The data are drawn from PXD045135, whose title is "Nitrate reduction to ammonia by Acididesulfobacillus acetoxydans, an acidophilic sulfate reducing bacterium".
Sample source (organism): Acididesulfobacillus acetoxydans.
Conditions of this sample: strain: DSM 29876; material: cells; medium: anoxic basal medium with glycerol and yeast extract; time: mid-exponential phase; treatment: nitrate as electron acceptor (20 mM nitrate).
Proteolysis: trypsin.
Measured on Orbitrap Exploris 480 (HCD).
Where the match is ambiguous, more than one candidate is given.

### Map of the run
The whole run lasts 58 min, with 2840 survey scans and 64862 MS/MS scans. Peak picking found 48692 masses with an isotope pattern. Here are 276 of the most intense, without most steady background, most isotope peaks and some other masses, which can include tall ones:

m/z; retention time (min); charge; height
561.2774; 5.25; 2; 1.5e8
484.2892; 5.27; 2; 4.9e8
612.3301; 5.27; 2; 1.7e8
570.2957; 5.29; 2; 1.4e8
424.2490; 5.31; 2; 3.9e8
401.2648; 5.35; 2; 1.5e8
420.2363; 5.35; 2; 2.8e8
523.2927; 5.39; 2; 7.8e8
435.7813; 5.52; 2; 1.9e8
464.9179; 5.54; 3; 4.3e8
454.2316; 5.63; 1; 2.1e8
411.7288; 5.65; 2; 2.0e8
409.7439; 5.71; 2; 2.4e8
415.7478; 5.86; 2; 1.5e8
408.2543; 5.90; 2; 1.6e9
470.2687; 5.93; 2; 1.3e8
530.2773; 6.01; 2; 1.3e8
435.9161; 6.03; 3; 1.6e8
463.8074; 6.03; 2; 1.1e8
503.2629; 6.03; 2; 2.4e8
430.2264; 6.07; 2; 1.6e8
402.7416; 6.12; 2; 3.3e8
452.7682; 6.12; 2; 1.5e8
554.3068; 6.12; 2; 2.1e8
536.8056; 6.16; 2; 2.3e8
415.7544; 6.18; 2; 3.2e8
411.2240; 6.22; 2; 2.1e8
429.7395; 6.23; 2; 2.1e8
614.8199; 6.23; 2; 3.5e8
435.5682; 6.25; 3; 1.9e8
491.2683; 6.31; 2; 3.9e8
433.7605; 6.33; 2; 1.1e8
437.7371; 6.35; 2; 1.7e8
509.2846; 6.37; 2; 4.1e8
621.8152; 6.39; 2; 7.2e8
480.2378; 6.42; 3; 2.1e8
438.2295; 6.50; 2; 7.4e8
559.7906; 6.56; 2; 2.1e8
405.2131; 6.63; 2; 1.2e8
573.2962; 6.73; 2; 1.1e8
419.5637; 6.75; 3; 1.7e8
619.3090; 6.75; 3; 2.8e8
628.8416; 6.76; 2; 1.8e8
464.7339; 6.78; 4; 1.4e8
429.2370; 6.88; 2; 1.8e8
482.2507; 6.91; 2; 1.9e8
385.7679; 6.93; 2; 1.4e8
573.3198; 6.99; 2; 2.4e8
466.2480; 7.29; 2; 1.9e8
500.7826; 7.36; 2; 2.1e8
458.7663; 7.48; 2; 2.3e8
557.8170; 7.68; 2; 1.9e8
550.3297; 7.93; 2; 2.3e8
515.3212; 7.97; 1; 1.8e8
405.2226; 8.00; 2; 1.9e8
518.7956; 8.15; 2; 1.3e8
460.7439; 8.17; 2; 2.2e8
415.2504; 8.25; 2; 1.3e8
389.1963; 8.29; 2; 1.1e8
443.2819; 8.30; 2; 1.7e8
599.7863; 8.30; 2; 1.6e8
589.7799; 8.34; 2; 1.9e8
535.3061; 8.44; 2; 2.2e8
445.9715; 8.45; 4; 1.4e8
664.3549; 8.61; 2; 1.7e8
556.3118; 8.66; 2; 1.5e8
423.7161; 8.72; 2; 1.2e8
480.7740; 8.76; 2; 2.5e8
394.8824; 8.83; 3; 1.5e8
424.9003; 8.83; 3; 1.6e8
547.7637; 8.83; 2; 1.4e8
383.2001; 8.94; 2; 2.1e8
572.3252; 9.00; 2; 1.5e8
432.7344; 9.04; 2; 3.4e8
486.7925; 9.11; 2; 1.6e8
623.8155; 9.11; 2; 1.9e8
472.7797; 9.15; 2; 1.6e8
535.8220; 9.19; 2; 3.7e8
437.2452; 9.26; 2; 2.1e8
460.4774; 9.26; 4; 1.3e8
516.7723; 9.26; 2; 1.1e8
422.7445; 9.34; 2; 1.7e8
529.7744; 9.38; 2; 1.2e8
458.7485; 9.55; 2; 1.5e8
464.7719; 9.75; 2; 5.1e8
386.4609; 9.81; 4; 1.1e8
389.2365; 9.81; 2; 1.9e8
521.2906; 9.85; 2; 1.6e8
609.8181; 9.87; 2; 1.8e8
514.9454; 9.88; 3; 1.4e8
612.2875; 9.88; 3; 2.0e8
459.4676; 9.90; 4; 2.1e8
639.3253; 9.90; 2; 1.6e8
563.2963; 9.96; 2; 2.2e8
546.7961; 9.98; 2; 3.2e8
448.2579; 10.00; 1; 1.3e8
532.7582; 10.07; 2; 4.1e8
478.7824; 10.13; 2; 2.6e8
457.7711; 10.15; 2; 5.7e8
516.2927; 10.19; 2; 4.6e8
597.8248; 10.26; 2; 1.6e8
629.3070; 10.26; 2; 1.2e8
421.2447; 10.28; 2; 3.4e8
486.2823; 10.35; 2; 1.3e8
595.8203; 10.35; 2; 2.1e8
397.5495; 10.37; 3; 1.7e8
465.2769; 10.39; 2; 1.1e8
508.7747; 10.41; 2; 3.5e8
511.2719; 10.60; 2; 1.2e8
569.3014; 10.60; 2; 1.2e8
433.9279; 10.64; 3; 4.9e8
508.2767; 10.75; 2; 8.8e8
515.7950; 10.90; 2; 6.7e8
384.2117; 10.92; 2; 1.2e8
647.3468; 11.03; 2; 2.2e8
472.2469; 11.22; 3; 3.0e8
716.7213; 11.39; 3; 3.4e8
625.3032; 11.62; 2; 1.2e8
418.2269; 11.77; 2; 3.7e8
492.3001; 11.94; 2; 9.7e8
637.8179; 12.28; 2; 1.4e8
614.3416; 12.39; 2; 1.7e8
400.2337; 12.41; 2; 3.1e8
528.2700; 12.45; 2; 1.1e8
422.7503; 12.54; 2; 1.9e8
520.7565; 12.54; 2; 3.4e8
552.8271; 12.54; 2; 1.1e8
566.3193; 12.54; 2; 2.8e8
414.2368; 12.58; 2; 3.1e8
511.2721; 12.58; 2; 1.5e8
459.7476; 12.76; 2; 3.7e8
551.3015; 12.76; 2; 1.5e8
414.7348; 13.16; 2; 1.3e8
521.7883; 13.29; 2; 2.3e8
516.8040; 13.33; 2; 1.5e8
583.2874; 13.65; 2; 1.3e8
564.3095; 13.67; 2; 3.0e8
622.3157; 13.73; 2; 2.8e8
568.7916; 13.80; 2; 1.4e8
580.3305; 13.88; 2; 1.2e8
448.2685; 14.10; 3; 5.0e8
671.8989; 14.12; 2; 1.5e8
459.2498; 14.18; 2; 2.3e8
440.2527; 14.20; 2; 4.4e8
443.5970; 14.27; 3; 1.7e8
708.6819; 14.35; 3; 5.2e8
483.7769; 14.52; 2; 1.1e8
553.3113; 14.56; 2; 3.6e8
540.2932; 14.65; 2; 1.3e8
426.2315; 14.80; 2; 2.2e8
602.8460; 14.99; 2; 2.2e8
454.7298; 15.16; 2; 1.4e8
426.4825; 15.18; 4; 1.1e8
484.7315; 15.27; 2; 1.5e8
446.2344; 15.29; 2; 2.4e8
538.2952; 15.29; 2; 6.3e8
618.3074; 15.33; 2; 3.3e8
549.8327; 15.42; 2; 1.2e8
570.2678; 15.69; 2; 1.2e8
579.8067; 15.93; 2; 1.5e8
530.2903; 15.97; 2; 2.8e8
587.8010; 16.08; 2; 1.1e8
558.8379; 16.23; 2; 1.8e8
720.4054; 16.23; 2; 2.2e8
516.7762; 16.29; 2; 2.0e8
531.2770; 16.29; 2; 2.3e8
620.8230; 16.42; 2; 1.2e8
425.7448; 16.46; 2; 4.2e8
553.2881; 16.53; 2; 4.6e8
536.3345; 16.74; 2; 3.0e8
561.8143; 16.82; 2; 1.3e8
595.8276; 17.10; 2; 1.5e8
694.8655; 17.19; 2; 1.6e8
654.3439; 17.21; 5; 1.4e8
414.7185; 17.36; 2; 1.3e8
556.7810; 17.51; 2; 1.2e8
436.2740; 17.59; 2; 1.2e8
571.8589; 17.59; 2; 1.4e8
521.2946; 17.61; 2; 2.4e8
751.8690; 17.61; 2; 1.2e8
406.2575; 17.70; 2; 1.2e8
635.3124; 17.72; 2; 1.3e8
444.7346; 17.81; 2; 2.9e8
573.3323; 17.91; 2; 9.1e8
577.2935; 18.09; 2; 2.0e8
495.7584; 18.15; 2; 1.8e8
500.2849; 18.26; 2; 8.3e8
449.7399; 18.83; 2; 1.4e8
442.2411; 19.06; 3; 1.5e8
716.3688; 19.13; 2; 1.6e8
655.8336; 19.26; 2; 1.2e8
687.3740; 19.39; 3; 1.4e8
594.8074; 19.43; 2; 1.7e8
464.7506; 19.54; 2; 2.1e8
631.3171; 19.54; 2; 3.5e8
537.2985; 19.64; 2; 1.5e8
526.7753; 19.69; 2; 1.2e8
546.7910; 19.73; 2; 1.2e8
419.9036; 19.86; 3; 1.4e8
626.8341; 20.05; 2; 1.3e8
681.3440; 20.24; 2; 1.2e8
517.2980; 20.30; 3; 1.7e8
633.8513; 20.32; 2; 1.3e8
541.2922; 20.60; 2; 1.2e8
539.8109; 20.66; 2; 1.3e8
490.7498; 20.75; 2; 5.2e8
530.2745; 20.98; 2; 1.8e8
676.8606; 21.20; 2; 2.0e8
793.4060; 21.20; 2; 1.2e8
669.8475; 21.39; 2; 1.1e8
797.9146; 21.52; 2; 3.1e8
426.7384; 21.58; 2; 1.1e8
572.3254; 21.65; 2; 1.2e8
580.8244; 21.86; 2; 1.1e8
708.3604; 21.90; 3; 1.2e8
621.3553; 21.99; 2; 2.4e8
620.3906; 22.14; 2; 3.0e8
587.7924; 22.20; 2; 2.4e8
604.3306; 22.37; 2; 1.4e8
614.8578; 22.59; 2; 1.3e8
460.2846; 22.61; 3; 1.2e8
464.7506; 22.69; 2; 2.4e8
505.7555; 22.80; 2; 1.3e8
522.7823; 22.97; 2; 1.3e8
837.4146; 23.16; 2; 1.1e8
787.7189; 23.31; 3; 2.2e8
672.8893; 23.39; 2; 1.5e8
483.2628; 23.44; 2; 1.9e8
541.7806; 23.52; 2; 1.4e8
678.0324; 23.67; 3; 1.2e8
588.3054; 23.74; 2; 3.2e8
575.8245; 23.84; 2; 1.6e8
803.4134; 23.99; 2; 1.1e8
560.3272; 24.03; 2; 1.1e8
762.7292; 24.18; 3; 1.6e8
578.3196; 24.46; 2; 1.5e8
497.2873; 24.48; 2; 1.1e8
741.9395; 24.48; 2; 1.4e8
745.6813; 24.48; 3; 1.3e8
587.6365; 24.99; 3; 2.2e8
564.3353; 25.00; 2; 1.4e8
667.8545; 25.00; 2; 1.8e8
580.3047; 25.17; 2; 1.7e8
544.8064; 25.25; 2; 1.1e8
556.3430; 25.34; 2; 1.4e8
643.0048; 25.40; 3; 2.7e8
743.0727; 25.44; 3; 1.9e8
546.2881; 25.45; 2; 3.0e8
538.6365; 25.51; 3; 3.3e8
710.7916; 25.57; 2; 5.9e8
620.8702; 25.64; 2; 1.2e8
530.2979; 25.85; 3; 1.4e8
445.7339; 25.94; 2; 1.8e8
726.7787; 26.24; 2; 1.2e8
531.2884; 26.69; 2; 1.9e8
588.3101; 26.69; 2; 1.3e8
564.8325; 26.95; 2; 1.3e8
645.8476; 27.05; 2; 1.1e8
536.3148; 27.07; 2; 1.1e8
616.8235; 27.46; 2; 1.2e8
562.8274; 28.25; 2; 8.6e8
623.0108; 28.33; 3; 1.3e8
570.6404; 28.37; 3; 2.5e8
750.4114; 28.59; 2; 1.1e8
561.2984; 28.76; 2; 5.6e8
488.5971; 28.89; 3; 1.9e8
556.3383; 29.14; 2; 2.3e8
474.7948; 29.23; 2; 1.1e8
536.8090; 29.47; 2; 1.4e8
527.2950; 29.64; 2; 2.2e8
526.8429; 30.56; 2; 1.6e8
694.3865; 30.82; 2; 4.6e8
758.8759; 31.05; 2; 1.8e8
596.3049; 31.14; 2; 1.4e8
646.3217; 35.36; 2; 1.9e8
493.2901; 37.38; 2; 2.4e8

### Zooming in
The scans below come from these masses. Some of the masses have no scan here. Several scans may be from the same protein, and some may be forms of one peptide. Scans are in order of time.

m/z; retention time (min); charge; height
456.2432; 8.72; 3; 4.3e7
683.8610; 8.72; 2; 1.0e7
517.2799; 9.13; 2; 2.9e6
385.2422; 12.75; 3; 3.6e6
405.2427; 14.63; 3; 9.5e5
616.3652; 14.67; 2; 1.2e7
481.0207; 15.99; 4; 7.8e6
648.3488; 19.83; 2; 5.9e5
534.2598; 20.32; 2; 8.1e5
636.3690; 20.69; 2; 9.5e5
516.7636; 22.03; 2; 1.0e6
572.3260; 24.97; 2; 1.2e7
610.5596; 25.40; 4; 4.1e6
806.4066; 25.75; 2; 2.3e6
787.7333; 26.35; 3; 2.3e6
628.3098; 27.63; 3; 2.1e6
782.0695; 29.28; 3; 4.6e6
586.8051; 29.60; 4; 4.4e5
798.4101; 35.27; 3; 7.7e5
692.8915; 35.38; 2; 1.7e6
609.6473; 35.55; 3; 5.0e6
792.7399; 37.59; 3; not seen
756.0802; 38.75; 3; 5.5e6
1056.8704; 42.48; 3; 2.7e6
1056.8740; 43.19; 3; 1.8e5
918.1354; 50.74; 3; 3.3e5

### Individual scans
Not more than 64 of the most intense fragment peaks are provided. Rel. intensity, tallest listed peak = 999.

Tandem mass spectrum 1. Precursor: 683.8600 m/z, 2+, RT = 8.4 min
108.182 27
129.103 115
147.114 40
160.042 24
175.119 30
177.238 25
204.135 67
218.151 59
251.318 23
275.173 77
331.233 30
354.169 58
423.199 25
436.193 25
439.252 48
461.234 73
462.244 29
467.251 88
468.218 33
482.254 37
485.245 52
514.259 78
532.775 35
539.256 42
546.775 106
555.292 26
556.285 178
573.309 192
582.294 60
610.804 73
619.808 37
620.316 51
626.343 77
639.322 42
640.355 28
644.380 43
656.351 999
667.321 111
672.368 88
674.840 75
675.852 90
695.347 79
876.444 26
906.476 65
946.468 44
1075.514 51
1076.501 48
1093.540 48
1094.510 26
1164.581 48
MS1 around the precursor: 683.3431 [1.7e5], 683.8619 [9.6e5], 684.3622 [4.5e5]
Likeliest peptide: DTSLRVPHGEAGK 99%
Ions assigned: 147.114 y1 +K; 204.135 y2 +G; 275.173 y3 +A; 461.234 y5 +GE; 695.347 y7 +PH; 626.343 y12++; 672.368 b6; 906.476 b8 +PH; 482.254 b9++ +G; 546.775 b10++ +E; 582.294 b11++ +A; 610.804 b12++ +G; 129.103 y1-H2O; 467.251 y9-NH3++; 555.292 b5-H2O; 946.468 b9-NH3; 1075.514 b10-NH3

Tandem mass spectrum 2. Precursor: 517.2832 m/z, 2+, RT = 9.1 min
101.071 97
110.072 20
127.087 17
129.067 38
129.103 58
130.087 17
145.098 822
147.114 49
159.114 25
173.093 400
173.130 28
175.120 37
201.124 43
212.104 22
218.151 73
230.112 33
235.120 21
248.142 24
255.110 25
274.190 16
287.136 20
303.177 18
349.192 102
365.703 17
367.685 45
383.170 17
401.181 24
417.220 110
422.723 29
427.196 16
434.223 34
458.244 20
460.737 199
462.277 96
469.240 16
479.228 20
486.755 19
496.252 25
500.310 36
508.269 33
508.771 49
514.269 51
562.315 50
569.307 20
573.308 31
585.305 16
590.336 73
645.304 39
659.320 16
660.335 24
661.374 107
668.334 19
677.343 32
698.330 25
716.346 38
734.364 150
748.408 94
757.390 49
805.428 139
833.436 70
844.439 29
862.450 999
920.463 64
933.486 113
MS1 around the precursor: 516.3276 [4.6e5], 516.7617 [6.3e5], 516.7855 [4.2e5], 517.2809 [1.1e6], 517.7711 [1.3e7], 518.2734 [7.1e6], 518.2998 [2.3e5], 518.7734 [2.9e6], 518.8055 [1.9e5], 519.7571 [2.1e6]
Likeliest peptide: ISVGDKMAGR 99%
Ions assigned: 175.120 y1 +R; 303.177 y3 +AG; 434.223 y4 +M; 562.315 y5 +K; 677.343 y6 +D; 734.364 y7 +G; 367.685 y7++; 833.436 y8 +V; 417.220 y8++; 920.463 y9 +S; 460.737 y9++; 201.124 b2 +IS; 173.130 a2; 508.269 prec-H2O++
Probable second peptide in the scan: TAGGSAQLMAK/2 at m/z 517.77, with 147.114 y1; 173.093 b2; 218.151 y2; 230.112 b3; 287.136 b4; 349.192 y3; 462.277 y4; 590.336 y5; 661.374 y6; 748.408 y7; 805.428 y8; 862.450 y9; 933.486 y10

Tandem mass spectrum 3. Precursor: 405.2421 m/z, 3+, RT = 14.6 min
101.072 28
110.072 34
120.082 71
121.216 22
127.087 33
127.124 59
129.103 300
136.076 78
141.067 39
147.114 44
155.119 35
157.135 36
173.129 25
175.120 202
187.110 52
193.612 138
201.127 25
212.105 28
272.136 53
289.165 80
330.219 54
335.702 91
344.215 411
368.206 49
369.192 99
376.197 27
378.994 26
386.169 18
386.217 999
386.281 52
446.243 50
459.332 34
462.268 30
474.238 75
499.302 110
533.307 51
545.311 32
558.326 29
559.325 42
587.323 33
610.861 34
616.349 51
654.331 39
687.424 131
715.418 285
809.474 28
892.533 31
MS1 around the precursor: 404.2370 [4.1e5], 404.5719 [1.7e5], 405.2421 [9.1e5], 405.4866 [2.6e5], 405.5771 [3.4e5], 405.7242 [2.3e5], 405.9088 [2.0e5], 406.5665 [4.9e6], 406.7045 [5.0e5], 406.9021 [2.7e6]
Likeliest peptide: KLYGAT(-h2o)VIPNR 90%
Ions assigned: 175.120 y1 +R; 289.165 y2 +N; 386.217 y3 +P; 193.612 y3++; 499.302 y4 +I; 809.474 y8; 533.307 b5; 616.349 b6 +T(-h2o); 715.418 b7 +V; 272.136 y2-NH3; 368.206 y3-H2O; 369.192 y3-NH3; 687.424 a7; 212.105 int. PN; 136.076 imm Y

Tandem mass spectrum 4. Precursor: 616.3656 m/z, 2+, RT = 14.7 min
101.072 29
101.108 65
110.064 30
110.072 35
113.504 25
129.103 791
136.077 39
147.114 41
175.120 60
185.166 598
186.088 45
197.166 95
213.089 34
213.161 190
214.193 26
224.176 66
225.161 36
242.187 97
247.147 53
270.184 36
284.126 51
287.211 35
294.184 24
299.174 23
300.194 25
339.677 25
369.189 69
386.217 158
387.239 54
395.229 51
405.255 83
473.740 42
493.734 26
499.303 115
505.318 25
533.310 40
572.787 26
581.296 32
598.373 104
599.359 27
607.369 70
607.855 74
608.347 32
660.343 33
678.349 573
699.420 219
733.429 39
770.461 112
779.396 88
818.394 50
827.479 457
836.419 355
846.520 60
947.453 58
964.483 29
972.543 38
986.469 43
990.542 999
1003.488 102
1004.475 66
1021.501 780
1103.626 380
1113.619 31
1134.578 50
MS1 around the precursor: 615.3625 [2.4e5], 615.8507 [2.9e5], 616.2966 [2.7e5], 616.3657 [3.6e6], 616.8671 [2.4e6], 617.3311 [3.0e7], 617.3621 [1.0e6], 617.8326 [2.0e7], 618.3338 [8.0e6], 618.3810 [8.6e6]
Against scan 3, the neutral mass is about 18.01 Da heavier. Recurring here: scan 3's b5, y1, y3 and y4. Moved by the same mass: scan 3's b7 to 733.429, y8 to 827.479.
Likeliest peptide: KLYGATVIPNR 99%
Ions assigned: 175.120 y1 +R; 386.217 y3 +PN; 499.303 y4 +I; 598.373 y5 +V; 699.420 y6 +T; 770.461 y7 +A; 827.479 y8 +G; 990.542 y9 +Y; 1103.626 y10 +L; 242.187 b2 +KL; 405.255 b3 +Y; 533.310 b5 +GA; 733.429 b7 +TV; 846.520 b8 +I; 369.189 y3-NH3; 972.543 y9-H2O; 224.176 b2-H2O; 225.161 b2-NH3; 387.239 b3-H2O; 101.108 a1; 214.193 a2; 505.318 a5; 607.369 prec-H2O++; 607.855 prec-NH3++; 136.077 imm Y
Probable second peptide in the scan: VIGQGTPGETFK/2 at m/z 617.33, with 147.114 y1; 213.161 b2; 270.184 b3; 294.184 y2; 395.229 y3; 581.296 y5; 678.349 y6; 779.396 y7; 836.419 y8; 964.483 y9; 1021.501 y10

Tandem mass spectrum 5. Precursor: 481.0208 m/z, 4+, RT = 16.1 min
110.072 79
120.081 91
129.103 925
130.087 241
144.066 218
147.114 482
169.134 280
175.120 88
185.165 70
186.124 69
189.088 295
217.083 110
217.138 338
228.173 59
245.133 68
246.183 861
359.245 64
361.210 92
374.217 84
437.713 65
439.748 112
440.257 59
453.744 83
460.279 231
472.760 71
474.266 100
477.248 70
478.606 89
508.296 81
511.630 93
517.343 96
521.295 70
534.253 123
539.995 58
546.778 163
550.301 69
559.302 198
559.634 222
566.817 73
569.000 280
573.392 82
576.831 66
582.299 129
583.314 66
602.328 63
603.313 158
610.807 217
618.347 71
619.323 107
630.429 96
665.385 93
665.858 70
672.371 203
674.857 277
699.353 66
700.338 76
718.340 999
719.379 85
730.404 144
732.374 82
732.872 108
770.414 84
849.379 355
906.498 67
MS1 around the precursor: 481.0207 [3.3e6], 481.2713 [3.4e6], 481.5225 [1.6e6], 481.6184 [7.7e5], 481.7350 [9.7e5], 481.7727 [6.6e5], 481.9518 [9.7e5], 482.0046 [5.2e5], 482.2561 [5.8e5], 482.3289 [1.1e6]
Compared with scan 1, the neutral mass is about 554.35 Da heavier. The peaks in common include scan 1's b6, b10++, b11++, b12++ and y1.
Likeliest peptide: DTSLRVPHGEAGKIVDVK 99%
Ions assigned: 147.114 y1 +K; 246.183 y2 +V; 361.210 y3 +D; 460.279 y4 +V; 508.296 y10++; 576.831 y11++ +H; 539.995 y15+++; 569.000 y16+++ +S; 217.083 b2 +DT; 672.371 b6; 453.744 b8++ +PH; 546.778 b10++ +GE; 582.299 b11++ +A; 610.807 b12++ +G; 674.857 b13++ +K; 559.302 b16+++ +IVD; 129.103 y1-H2O; 130.087 y1-NH3; 228.173 y2-H2O; 189.088 a2; 110.072 imm H; 559.634 b16+++ iso1
Probable second peptide in the scan: LMDEDALR/2 at m/z 481.74, with 175.120 y1; 245.133 b2; 359.245 y3; 474.266 y4; 603.313 y5; 718.340 y6; 849.379 y7

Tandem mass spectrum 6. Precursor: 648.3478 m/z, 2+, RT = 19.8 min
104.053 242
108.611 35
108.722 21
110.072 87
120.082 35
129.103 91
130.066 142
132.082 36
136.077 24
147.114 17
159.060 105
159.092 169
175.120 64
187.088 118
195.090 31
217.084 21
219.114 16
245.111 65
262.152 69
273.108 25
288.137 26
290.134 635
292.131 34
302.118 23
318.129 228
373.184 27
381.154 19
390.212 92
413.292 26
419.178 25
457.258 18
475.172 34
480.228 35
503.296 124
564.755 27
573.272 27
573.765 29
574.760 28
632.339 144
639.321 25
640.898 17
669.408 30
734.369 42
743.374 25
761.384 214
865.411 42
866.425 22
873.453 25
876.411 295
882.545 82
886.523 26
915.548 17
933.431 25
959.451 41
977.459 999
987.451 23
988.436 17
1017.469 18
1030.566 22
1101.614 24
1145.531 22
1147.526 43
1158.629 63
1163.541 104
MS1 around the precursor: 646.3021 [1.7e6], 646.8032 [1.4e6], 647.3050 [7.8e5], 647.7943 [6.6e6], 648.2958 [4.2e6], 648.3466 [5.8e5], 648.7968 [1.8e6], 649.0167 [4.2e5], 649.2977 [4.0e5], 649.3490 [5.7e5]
Likeliest peptide: HGADFVLVAPNR 90%
Ions assigned: 175.120 y1 +R; 457.258 y4 +APN; 669.408 y6 +LV; 915.548 y8 +FV; 1030.566 y9 +D; 1101.614 y10 +A; 1158.629 y11 +G; 195.090 b2 +HG; 381.154 b4 +AD; 110.072 imm H; 120.082 imm F
Probable second peptide in the scan: MWTDEEIQSR/2 at m/z 647.79, with 262.152 y2; 318.129 b2; 390.212 y3; 419.178 b3; 503.296 y4; 632.339 y5; 761.384 y6; 876.411 y7; 977.459 y8; 1163.541 y9

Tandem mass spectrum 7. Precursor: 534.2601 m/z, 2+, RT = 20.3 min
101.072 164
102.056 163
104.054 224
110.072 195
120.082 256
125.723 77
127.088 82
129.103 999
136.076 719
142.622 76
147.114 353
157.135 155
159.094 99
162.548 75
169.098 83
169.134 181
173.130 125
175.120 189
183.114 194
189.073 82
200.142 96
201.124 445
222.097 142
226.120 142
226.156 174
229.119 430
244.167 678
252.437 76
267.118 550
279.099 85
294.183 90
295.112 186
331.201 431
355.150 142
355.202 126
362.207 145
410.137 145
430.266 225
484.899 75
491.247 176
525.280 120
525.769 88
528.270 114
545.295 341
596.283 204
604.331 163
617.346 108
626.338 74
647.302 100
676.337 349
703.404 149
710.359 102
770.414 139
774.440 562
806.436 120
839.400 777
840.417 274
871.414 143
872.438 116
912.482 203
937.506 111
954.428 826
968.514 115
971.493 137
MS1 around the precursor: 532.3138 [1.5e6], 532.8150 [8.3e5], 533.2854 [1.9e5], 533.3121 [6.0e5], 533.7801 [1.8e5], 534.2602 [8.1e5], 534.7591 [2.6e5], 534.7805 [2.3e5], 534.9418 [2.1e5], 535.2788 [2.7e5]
Likeliest peptide: IDYMDVSPK 99%
Ions assigned: 147.114 y1 +K; 244.167 y2 +P; 331.201 y3 +S; 430.266 y4 +V; 545.295 y5 +D; 676.337 y6 +M; 839.400 y7 +Y; 954.428 y8 +D; 229.119 b2 +ID; 129.103 y1-H2O; 226.156 y2-H2O; 528.270 y5-NH3; 201.124 a2; 279.099 int. DY; 410.137 int. DYM; 104.054 imm M; 136.076 imm Y
Probable second peptide in the scan: MYAVIETGGK/2 at m/z 534.78, with 295.112 b2; 362.207 y4; 491.247 y5; 604.331 y6; 703.404 y7; 774.440 y8; 937.506 y9

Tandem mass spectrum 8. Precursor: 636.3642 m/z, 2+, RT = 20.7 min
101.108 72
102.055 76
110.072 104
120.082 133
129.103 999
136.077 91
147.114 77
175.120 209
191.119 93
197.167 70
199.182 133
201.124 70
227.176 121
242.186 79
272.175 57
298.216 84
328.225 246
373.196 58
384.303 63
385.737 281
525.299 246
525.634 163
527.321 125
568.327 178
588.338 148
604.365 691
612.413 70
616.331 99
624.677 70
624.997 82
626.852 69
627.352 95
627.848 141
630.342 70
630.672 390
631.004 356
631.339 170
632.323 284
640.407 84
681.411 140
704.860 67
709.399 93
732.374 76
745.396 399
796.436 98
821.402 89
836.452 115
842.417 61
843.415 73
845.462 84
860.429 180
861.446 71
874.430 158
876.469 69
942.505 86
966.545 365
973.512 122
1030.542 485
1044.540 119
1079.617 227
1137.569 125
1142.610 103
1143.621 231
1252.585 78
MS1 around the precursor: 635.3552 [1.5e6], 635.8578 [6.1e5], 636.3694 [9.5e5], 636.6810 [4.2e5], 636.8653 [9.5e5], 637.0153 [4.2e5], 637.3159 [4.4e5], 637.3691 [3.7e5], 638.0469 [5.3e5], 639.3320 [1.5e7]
Likeliest peptide: KLGLDIPM(ox)NVR 99%
Ions assigned: 175.120 y1 +R; 632.323 y5; 745.396 y6 +I; 860.429 y7 +D; 973.512 y8 +L; 1030.542 y9 +G; 1143.621 y10 +L; 242.186 b2 +KL; 527.321 b5 +GLD; 640.407 b6 +I; 681.411 y6-CH4SO; 796.436 y7-CH4SO; 842.417 y7-H2O; 843.415 y7-NH3; 966.545 y9-CH4SO; 1079.617 y10-CH4SO; 101.108 a1; 612.413 a6; 604.365 prec-CH4SO++; 627.352 prec-H2O++; 627.848 prec-NH3++

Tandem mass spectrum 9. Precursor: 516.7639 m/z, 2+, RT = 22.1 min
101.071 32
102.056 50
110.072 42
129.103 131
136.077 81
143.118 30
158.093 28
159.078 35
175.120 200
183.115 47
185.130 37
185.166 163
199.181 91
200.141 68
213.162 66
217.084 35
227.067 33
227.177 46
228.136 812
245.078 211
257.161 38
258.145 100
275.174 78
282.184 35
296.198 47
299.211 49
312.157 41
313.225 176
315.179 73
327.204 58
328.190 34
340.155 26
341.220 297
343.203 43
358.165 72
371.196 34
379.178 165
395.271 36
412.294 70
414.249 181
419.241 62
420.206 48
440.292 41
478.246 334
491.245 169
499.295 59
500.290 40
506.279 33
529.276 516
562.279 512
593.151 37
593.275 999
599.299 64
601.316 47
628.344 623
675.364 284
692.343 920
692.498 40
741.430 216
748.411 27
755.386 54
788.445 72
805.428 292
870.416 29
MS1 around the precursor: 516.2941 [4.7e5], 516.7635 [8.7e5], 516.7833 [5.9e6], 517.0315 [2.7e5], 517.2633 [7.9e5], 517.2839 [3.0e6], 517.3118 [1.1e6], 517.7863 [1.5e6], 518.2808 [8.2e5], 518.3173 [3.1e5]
Likeliest peptide: EDIIAAMNR 99%
Ions assigned: 175.120 y1 +R; 420.206 y3 +MN; 491.245 y4 +A; 562.279 y5 +A; 675.364 y6 +I; 788.445 y7 +I; 245.078 b2 +ED; 358.165 b3 +I; 158.093 y1-NH3; 227.067 b2-H2O; 340.155 b3-H2O; 102.056 a1; 217.084 a2
Probable second peptide in the scan: GGLLVDVGM(ox)R/2 at m/z 516.78, with 228.136 b3; 341.220 b4; 379.178 y3; 440.292 b5; 478.246 y4; 593.275 y5; 692.343 y6; 805.428 y7

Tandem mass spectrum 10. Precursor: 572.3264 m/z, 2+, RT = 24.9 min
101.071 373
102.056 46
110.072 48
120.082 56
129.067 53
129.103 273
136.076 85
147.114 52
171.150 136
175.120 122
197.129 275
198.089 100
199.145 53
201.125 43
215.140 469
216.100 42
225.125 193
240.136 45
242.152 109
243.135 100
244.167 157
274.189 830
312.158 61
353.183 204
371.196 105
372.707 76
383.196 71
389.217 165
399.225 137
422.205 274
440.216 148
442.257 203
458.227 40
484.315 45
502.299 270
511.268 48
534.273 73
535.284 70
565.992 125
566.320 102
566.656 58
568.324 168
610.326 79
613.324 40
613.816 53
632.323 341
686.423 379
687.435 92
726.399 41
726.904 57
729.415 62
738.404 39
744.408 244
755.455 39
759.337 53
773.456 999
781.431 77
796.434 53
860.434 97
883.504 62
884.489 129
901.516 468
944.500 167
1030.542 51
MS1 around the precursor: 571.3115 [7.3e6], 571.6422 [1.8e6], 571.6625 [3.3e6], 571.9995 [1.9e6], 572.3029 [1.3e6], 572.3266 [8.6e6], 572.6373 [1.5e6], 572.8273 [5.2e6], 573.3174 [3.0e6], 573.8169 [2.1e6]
Likeliest peptide: ELQSLALDVR 99%
Ions assigned: 175.120 y1 +R; 274.189 y2 +V; 389.217 y3 +D; 502.299 y4 +L; 686.423 y6 +LA; 773.456 y7 +S; 901.516 y8 +Q; 243.135 b2 +EL; 371.196 b3 +Q; 458.227 b4 +S; 883.504 y8-H2O; 884.489 y8-NH3; 442.257 y8-H2O++; 225.125 b2-H2O; 353.183 b3-H2O; 440.216 b4-H2O; 738.404 b7-NH3; 102.056 a1; 215.140 a2; 198.089 int. QS-H2O; 201.125 int. SL; 216.100 int. QS; 242.152 int. LQ; 399.225 int. ALDV; 101.071 imm Q

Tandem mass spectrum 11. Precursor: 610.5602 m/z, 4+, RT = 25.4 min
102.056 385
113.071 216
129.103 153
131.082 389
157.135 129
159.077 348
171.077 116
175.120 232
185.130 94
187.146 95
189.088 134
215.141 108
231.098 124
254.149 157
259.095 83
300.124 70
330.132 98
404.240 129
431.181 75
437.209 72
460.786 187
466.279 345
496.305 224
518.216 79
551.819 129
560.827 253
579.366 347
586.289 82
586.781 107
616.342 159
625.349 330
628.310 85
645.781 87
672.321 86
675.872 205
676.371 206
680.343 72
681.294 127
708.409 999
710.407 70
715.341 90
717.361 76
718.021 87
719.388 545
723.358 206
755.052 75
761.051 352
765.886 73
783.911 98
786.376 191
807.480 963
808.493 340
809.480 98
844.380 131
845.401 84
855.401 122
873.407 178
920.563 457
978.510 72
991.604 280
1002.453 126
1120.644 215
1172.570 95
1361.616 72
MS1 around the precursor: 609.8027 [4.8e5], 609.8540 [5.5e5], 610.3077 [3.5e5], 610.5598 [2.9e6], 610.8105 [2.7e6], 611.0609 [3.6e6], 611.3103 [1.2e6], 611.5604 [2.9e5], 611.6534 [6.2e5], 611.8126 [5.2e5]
Likeliest peptide: GTLERDNSESTEEALVEIYKR 99%
Ions assigned: 175.120 y1 +R; 466.279 y3 +YK; 579.366 y4 +I; 708.409 y5 +E; 807.480 y6 +V; 404.240 y6++; 920.563 y7 +L; 460.786 y7++; 991.604 y8 +A; 496.305 y8++; 1120.644 y9 +E; 560.827 y9++; 625.349 y10++ +E; 675.872 y11++ +T; 719.388 y12++ +S; 783.911 y13++ +E; 628.310 y16+++ +DNS; 680.343 y17+++ +R; 723.358 y18+++ +E; 761.051 y19+++ +L; 159.077 b2 +GT; 786.376 b7; 873.407 b8 +S; 437.209 b8++; 1002.453 b9 +E; 551.819 y9-H2O++; 616.342 y10-H2O++; 254.149 b3-H2O; 855.401 b8-H2O; 131.082 a2; 157.135 int. AL-CO; 171.077 int. ST-H2O; 185.130 int. AL; 187.146 int. TL-CO; 189.088 int. ST; 215.141 int. TL; 231.098 int. TE; 259.095 int. EE; 330.132 int. EEA; 431.181 int. TEEA; 102.056 imm E; 676.371 y11++ iso1

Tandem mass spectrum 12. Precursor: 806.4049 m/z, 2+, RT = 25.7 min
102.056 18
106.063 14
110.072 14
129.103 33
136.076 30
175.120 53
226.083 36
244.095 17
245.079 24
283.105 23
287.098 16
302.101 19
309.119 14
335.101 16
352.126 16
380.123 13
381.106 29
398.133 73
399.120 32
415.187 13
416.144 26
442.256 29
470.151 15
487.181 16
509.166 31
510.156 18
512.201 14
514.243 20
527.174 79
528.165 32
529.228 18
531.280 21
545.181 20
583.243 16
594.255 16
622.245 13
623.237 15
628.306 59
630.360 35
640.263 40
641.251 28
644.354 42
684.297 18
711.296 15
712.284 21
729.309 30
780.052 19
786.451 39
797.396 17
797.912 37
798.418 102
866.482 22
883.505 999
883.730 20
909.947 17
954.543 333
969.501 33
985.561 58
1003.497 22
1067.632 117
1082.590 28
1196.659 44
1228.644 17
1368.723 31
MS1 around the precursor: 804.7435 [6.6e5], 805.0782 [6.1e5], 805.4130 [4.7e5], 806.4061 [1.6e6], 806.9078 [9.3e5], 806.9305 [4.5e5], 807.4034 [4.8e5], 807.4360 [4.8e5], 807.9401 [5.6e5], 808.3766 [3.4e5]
Likeliest peptide: ENGDELAPGVNELVR 99%
Ions assigned: 175.120 y1 +R; 630.360 y5; 786.451 y7 +GV; 883.505 y8 +P; 442.256 y8++; 954.543 y9 +A; 1067.632 y10 +L; 1368.723 y13 +GDE; 244.095 b2 +EN; 416.144 b4 +GD; 729.309 b7 +ELA; 866.482 y8-NH3; 226.083 b2-H2O; 283.105 b3-H2O; 398.133 b4-H2O; 399.120 b4-NH3; 527.174 b5-H2O; 528.165 b5-NH3; 640.263 b6-H2O; 641.251 b6-NH3; 711.296 b7-H2O; 712.284 b7-NH3; 102.056 a1; 797.396 prec-H2O++; 245.079 int. DE; 287.098 int. NGD; 302.101 int. GDE; 415.187 int. GDEL
Probable second peptide in the scan: RVEAGDVLEIPAGMR/2 at m/z 806.93, with 628.306 b6; 644.354 y6; 969.501 b9; 985.561 y9; 1082.590 b10; 1228.644 y12

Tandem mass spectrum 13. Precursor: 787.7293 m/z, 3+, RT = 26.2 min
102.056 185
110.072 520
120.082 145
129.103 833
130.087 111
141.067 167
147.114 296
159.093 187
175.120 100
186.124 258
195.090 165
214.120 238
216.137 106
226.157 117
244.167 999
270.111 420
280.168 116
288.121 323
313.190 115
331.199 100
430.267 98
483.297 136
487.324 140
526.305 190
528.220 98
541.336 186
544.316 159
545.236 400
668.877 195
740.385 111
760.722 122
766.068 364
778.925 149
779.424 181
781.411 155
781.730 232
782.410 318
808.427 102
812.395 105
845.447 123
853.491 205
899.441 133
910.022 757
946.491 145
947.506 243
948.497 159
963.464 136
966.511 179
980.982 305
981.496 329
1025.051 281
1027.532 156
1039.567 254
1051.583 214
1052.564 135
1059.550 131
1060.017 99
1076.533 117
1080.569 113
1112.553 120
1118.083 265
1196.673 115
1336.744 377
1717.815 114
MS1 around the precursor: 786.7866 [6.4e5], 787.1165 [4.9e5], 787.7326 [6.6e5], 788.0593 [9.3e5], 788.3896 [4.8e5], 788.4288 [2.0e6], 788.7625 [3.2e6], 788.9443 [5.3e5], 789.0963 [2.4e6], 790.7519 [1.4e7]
Relative to scan 7, this peptide measures about 1293.66 Da heavier. Shared peaks include that scan's y1, y2, y3 and y4.
Likeliest peptide: HGADFVLVAPN(deam)RIDYM(ox)DVSPK 75% or another sequence or form 25%
Ions assigned: 147.114 y1 +K; 244.167 y2 +P; 331.199 y3 +S; 430.267 y4 +V; 1112.553 y20++; 195.090 b2 +HG; 528.220 b5 +ADF; 740.385 b7 +VL; 129.103 y1-H2O; 130.087 y1-NH3; 226.157 y2-H2O; 313.190 y3-H2O; 781.730 prec-H2O+++; 110.072 imm H; 120.082 imm F

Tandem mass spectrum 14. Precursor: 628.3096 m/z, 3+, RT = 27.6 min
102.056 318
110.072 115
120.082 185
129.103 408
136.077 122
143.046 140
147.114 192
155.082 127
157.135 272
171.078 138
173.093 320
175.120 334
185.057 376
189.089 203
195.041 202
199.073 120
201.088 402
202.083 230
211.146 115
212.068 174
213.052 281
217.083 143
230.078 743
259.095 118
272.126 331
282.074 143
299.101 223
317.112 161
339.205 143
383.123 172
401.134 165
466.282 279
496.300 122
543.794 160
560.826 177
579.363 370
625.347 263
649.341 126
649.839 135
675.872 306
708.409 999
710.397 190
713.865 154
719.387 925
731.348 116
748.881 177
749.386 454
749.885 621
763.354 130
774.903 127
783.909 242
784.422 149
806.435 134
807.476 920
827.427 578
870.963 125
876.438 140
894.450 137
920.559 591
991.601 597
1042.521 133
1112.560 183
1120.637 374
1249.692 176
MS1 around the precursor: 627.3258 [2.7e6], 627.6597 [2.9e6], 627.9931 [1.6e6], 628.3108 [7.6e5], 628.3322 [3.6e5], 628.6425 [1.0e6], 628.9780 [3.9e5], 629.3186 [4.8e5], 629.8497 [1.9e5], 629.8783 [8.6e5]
Against scan 11, the neutral mass is about 556.30 Da lighter. The peaks in common include scan 11's y8, y8++, y9, y9++, y10++, y11++, y12++ and y13++. Shifted by that mass: scan 11's b7 to 230.078 (b2 here).
Likeliest peptide: DNSESTEEALVEIYKR 99%
Ions assigned: 175.120 y1 +R; 466.282 y3 +YK; 579.363 y4 +I; 708.409 y5 +E; 807.476 y6 +V; 920.559 y7 +L; 991.601 y8 +A; 496.300 y8++; 1120.637 y9 +E; 560.826 y9++; 1249.692 y10 +E; 625.347 y10++; 675.872 y11++ +T; 719.387 y12++ +S; 783.909 y13++ +E; 827.427 y14++ +S; 230.078 b2 +DN; 317.112 b3 +S; 774.903 y13-H2O++; 212.068 b2-H2O; 213.052 b2-NH3; 299.101 b3-H2O; 202.083 a2; 171.078 int. ST-H2O; 173.093 int. EA-CO; 189.089 int. ST; 199.073 int. SE-H2O; 201.088 int. EA; 217.083 int. SE; 259.095 int. EE; 102.056 imm E; 136.077 imm Y

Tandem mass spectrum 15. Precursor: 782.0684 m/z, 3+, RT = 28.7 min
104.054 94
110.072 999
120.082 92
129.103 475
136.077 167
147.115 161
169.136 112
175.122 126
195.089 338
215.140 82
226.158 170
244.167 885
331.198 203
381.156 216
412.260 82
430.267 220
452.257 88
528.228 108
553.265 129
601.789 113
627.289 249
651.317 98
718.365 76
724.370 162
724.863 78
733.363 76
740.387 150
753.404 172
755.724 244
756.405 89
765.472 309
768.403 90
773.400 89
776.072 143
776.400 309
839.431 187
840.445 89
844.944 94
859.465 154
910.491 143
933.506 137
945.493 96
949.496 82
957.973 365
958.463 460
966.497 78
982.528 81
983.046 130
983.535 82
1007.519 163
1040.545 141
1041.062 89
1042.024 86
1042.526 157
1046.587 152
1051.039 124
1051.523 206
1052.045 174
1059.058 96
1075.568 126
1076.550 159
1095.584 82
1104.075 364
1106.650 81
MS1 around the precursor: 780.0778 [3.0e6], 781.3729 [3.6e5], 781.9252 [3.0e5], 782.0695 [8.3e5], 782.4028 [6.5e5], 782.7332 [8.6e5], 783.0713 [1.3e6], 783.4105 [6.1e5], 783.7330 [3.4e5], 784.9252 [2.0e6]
Against scan 7, this peptide measures about 1276.68 Da heavier. The peaks in common include that scan's y1, y2, y3 and y4.
Likeliest peptide: HGADFVLVAPNRIDYMDVSPK 99%
Ions assigned: 147.115 y1 +K; 244.167 y2 +P; 331.198 y3 +S; 430.267 y4 +V; 859.465 y15++; 982.528 y17++ +FV; 1075.568 y19++ +AD; 1104.075 y20++ +G; 195.089 b2 +HG; 381.156 b4 +AD; 528.228 b5 +F; 627.289 b6 +V; 740.387 b7 +L; 839.431 b8 +V; 910.491 b9 +A; 1007.519 b10 +P; 753.404 b14++; 957.973 b17++ +YMD; 1051.039 b19++ +VS; 129.103 y1-H2O; 226.158 y2-H2O; 412.260 y4-H2O; 1042.024 b19-H2O++; 1042.526 b19-NH3++; 776.072 prec-H2O+++; 776.400 prec-NH3+++; 104.054 imm M; 110.072 imm H; 120.082 imm F; 136.077 imm Y

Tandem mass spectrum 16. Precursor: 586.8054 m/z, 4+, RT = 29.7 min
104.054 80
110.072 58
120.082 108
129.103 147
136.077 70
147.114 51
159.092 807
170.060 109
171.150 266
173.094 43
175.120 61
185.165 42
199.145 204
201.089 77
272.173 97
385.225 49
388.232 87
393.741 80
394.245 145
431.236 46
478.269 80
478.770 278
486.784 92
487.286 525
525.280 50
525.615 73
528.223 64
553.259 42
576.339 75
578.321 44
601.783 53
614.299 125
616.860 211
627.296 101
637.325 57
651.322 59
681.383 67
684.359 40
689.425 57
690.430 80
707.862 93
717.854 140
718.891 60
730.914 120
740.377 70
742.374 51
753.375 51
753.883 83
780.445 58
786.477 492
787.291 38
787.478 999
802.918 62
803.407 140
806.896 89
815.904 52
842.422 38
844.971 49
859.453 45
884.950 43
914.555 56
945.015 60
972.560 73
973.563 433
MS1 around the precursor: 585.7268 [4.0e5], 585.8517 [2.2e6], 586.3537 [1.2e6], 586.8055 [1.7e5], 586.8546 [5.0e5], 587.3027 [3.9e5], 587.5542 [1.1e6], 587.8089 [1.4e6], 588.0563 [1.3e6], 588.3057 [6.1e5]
Same neutral mass as scan 15, at another charge. Shared peaks include that scan's b5, b6, b7, y1 and y15++.
Likeliest peptide: HGADFVLVAPNRIDYMDVSPK 90%
Ions assigned: 147.114 y1 +K; 717.854 y12++; 753.375 y13++ +A; 802.918 y14++ +V; 859.453 y15++ +L; 528.223 b5; 627.296 b6 +V; 740.377 b7 +L; 129.103 y1-H2O; 104.054 imm M; 110.072 imm H; 120.082 imm F; 136.077 imm Y; 753.883 y13++ iso1
Probable second peptide in the scan: VVWPLIQTSK/2 at m/z 585.85, with 199.145 b2; 385.225 b3; 576.339 y5; 689.425 y6; 786.477 y7; 972.560 y8

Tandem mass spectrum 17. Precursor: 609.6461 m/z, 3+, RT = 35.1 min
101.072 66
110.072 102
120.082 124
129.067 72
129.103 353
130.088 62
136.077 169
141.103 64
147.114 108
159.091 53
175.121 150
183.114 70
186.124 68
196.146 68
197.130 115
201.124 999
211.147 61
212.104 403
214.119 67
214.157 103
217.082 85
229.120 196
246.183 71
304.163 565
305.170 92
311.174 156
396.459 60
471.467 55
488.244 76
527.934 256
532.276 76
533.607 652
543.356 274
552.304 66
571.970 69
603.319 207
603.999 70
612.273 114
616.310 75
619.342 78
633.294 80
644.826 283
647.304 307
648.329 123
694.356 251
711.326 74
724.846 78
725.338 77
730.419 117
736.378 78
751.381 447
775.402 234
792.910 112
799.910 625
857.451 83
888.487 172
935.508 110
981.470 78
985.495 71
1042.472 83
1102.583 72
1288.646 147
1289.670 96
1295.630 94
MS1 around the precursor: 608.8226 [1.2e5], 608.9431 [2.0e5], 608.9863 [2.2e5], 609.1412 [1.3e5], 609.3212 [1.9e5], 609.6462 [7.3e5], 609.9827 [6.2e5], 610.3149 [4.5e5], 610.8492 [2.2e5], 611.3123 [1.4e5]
Likeliest peptide: DIPNVGEDVLKDLDER 99%
Ions assigned: 175.121 y1 +R; 304.163 y2 +E; 532.276 y4 +LD; 647.304 y5 +D; 775.402 y6 +K; 888.487 y7 +L; 1102.583 y9 +DV; 616.310 y10++ +E; 1288.646 y11 +G; 644.826 y11++; 694.356 y12++ +V; 751.381 y13++ +N; 799.910 y14++ +P; 533.607 y14+++; 229.120 b2 +DI; 725.338 b7; 648.329 b12++; 201.124 a2; 186.124 int. NV-CO; 211.147 int. IP; 212.104 int. PN; 214.119 int. NV; 311.174 int. PNV

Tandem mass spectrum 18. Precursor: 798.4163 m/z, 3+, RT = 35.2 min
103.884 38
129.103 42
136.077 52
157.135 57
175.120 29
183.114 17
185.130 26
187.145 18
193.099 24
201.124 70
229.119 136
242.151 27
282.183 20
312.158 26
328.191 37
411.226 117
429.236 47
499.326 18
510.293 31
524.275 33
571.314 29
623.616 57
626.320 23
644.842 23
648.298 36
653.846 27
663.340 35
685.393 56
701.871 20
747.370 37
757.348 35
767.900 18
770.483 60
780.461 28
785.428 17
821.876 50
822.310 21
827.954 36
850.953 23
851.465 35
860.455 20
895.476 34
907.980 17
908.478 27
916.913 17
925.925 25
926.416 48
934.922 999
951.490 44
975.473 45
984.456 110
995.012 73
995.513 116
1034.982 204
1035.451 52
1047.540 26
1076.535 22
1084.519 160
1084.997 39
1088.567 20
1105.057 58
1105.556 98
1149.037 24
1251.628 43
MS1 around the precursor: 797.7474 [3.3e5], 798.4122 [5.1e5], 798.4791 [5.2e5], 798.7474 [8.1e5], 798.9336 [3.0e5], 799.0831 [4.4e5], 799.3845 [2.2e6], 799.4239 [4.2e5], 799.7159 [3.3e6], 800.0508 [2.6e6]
Likeliest peptide: ALGYSSNGQILELFDDRPEIR 90%
Ions assigned: 175.120 y1 +R; 785.428 y6; 1047.540 y8 +FD; 524.275 y8++; 701.871 y11++ +LEL; 850.953 y14++ +GQI; 907.980 y15++ +N; 951.490 y16++ +S; 995.012 y17++ +S; 1076.535 y18++ +Y; 1105.057 y19++ +G; 185.130 b2 +AL; 242.151 b3 +G; 157.135 a2; 136.077 imm Y; 908.478 y15++ iso1; 995.513 y17++ iso1; 1105.556 y19++ iso1
Probable second peptide in the scan: YISDRFLPDKAIDLVDEAASR/3 at m/z 798.75, with 648.298 y6; 747.370 y7; 860.455 y8; 895.476 b7; 975.473 y9; 1088.567 y10

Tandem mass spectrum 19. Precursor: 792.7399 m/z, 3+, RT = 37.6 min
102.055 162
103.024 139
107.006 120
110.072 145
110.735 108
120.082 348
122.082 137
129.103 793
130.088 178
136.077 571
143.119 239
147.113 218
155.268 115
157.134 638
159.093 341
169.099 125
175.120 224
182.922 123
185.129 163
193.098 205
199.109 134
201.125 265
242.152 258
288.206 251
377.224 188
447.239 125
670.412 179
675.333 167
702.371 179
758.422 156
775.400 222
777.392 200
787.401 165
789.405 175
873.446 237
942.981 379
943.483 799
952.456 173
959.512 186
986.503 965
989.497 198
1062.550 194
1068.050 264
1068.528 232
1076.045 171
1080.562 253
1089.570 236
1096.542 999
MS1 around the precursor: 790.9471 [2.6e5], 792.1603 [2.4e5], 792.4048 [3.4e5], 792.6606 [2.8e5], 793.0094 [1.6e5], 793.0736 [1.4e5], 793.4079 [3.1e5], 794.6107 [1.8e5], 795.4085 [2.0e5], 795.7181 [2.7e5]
Likeliest peptide: ALGYSSN(-nh3)GQILELFDDRPEIR 25% or ALGYSSNGQ(-nh3)ILELFDDRPEIR 15% or another sequence or form 60%
Ions assigned, assuming the first: 175.120 y1 +R; 288.206 y2 +I; 670.412 y5 +RPE; 758.422 y12++; 942.981 y16++; 986.503 y17++ +S; 1068.050 y18++ +Y; 1096.542 y19++ +G; 185.129 b2 +AL; 242.152 b3 +G; 157.134 a2; 102.055 imm E; 120.082 imm F; 136.077 imm Y; 943.483 y16++ iso1

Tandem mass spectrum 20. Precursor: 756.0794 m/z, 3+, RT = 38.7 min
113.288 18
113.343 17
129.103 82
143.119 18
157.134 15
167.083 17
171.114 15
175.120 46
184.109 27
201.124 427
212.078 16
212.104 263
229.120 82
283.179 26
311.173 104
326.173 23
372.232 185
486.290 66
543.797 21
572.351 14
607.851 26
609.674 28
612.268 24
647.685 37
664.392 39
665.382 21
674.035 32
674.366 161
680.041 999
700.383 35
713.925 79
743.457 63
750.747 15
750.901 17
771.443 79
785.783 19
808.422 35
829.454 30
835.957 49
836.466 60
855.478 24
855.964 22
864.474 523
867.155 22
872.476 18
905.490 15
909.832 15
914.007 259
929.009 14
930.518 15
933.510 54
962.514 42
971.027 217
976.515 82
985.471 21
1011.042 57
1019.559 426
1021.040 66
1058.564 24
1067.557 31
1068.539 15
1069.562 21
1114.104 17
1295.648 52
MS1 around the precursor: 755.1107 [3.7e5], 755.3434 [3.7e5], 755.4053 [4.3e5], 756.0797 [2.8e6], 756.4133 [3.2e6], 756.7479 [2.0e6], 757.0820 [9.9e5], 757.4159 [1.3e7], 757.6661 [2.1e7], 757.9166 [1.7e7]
Relative to scan 17, the neutral mass is about 439.30 Da heavier. The peaks in common include scan 17's b2 and y1. Moved by the same mass, divided by the ion's charge: scan 17's y2 to 743.457 (y6 here), y10++ to 835.957 (y14++ here), y11++ to 864.474 (y15++ here), y12++ to 914.007 (y16++ here), y13++ to 971.027 (y17++ here).
Likeliest peptide: DIPNVGEDVLKDLDERGIIR 99%
Ions assigned: 175.120 y1 +R; 743.457 y6; 372.232 y6++; 486.290 y8++ +LD; 543.797 y9++ +D; 607.851 y10++ +K; 664.392 y11++ +L; 713.925 y12++ +V; 771.443 y13++ +D; 835.957 y14++ +E; 864.474 y15++ +G; 914.007 y16++ +V; 971.027 y17++ +N; 647.685 y17+++; 1019.559 y18++ +P; 680.041 y18+++; 229.120 b2 +DI; 326.173 b3 +P; 1295.648 b12; 1069.562 y9-NH3; 855.964 y15-NH3++; 905.490 y16-NH3++; 962.514 y17-NH3++; 1011.042 y18-NH3++; 201.124 a2; 143.119 int. GI-CO; 171.114 int. GI; 184.109 int. PN-CO; 212.104 int. PN; 311.173 int. PNV; 612.268 int. PNVGED; 836.466 y14++ iso1

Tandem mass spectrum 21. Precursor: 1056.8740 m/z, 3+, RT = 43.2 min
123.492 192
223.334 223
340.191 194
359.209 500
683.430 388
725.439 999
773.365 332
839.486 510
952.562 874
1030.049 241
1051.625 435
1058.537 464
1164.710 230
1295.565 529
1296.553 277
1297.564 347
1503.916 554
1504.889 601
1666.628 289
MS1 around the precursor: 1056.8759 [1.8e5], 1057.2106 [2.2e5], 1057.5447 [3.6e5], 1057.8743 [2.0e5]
Likeliest peptide: IMRQEDM(ox)PFMPDGTPIEIVLNPLGVPSR 45% or IMRQEDMPFM(ox)PDGTPIEIVLNPLGVPSR 40%
Ions assigned, assuming the first: 359.209 y3 +PSR; 725.439 y7; 839.486 y8 +N; 952.562 y9 +L; 1051.625 y10 +V; 1164.710 y11 +I; 1503.916 y14 +PIE; 773.365 b6; 1295.565 b10; 340.191 int. PIE

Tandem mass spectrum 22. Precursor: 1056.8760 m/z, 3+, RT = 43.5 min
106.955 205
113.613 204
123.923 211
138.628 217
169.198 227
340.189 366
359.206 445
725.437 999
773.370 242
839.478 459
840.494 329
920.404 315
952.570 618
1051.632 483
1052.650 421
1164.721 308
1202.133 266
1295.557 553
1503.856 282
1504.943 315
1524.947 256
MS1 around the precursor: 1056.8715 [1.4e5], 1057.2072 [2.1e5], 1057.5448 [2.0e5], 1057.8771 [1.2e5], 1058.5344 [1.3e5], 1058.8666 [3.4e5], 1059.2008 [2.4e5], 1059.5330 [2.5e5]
Likeliest peptide: IMRQEDM(ox)PFMPDGTPIEIVLNPLGVPSR 80% or IM(ox)RQEDMPFMPDGTPIEIVLNPLGVPSR 5% or another sequence or form 15%
Ions assigned, assuming the first: 359.206 y3 +PSR; 725.437 y7; 839.478 y8 +N; 952.570 y9 +L; 1051.632 y10 +V; 1164.721 y11 +I; 773.370 b6; 920.404 b7 +M(ox); 1295.557 b10 +PFM; 340.189 int. PIE

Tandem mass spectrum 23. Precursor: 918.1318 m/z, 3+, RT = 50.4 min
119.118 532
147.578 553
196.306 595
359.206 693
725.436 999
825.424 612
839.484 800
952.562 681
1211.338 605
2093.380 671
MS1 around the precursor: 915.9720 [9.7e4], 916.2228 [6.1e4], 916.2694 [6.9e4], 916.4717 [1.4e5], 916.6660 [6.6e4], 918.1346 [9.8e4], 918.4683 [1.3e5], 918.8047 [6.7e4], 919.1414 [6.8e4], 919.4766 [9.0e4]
Likeliest peptide: QEDMPFMPDGTPIEIVLNPLGVPSR 60% or another sequence or form 40%
Ions assigned: 359.206 y3 +PSR; 725.436 y7; 839.484 y8 +N; 952.562 y9 +L

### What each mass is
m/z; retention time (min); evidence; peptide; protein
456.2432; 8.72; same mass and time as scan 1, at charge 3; DTSLRVPHGEAGK; rpoB
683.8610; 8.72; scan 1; DTSLRVPHGEAGK; rpoB
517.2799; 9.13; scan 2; ISVGDKMAGR; rpoB
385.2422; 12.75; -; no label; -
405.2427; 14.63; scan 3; KLYGAT(-h2o)VIPNR; rpoB
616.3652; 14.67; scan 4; KLYGATVIPNR; rpoB
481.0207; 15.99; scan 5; DTSLRVPHGEAGKIVDVK; rpoB
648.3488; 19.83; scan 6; HGADFVLVAPNR; rpoB
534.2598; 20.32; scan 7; IDYMDVSPK; rpoB
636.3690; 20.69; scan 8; KLGLDIPM(ox)NVR; rpoB
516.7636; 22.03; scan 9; EDIIAAMNR; rpoB
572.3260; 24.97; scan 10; ELQSLALDVR; rpoB
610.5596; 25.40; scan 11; GTLERDNSESTEEALVEIYKR; rpoB
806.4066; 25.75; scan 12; ENGDELAPGVNELVR; rpoB
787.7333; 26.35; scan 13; HGADFVLVAPN(deam)RIDYM(ox)DVSPK (uncertain); rpoB, if the peptide is right
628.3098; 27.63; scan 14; DNSESTEEALVEIYKR; rpoB
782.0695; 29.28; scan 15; HGADFVLVAPNRIDYMDVSPK; rpoB
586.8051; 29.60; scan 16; HGADFVLVAPNRIDYMDVSPK; rpoB
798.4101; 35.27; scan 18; ALGYSSNGQILELFDDRPEIR; rpoB
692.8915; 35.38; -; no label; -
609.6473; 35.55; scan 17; DIPNVGEDVLKDLDER; rpoB
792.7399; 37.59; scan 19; ALGYSSN(-nh3)GQILELFDDRPEIR (only a guess); rpoB, if the peptide is right
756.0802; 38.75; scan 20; DIPNVGEDVLKDLDERGIIR; rpoB
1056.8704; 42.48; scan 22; IMRQEDM(ox)PFMPDGTPIEIVLNPLGVPSR (site uncertain); rpoB
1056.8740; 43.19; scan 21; IMRQEDM(ox)PFMPDGTPIEIVLNPLGVPSR (site uncertain); rpoB
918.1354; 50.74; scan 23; QEDMPFMPDGTPIEIVLNPLGVPSR (uncertain); rpoB, if the peptide is right

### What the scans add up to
- Scans 1, 2, 3, 4, 5, 6, 7, 8, 9, 10, 11, 12, 14, 15, 16, 17, 18, 20, 21 and 22: 17 peptides of DNA-directed RNA polymerase subunit beta (rpoB, A0A8S0VVU2). These scans cover residues 154-164, 196-237, 276-286, 291-299, 508-528, 716-735, 778-795, 800-814, 823-832, 842-869 and 1038-1047 of its 1121 residues. Scans 13, 19 and 23 may belong here too.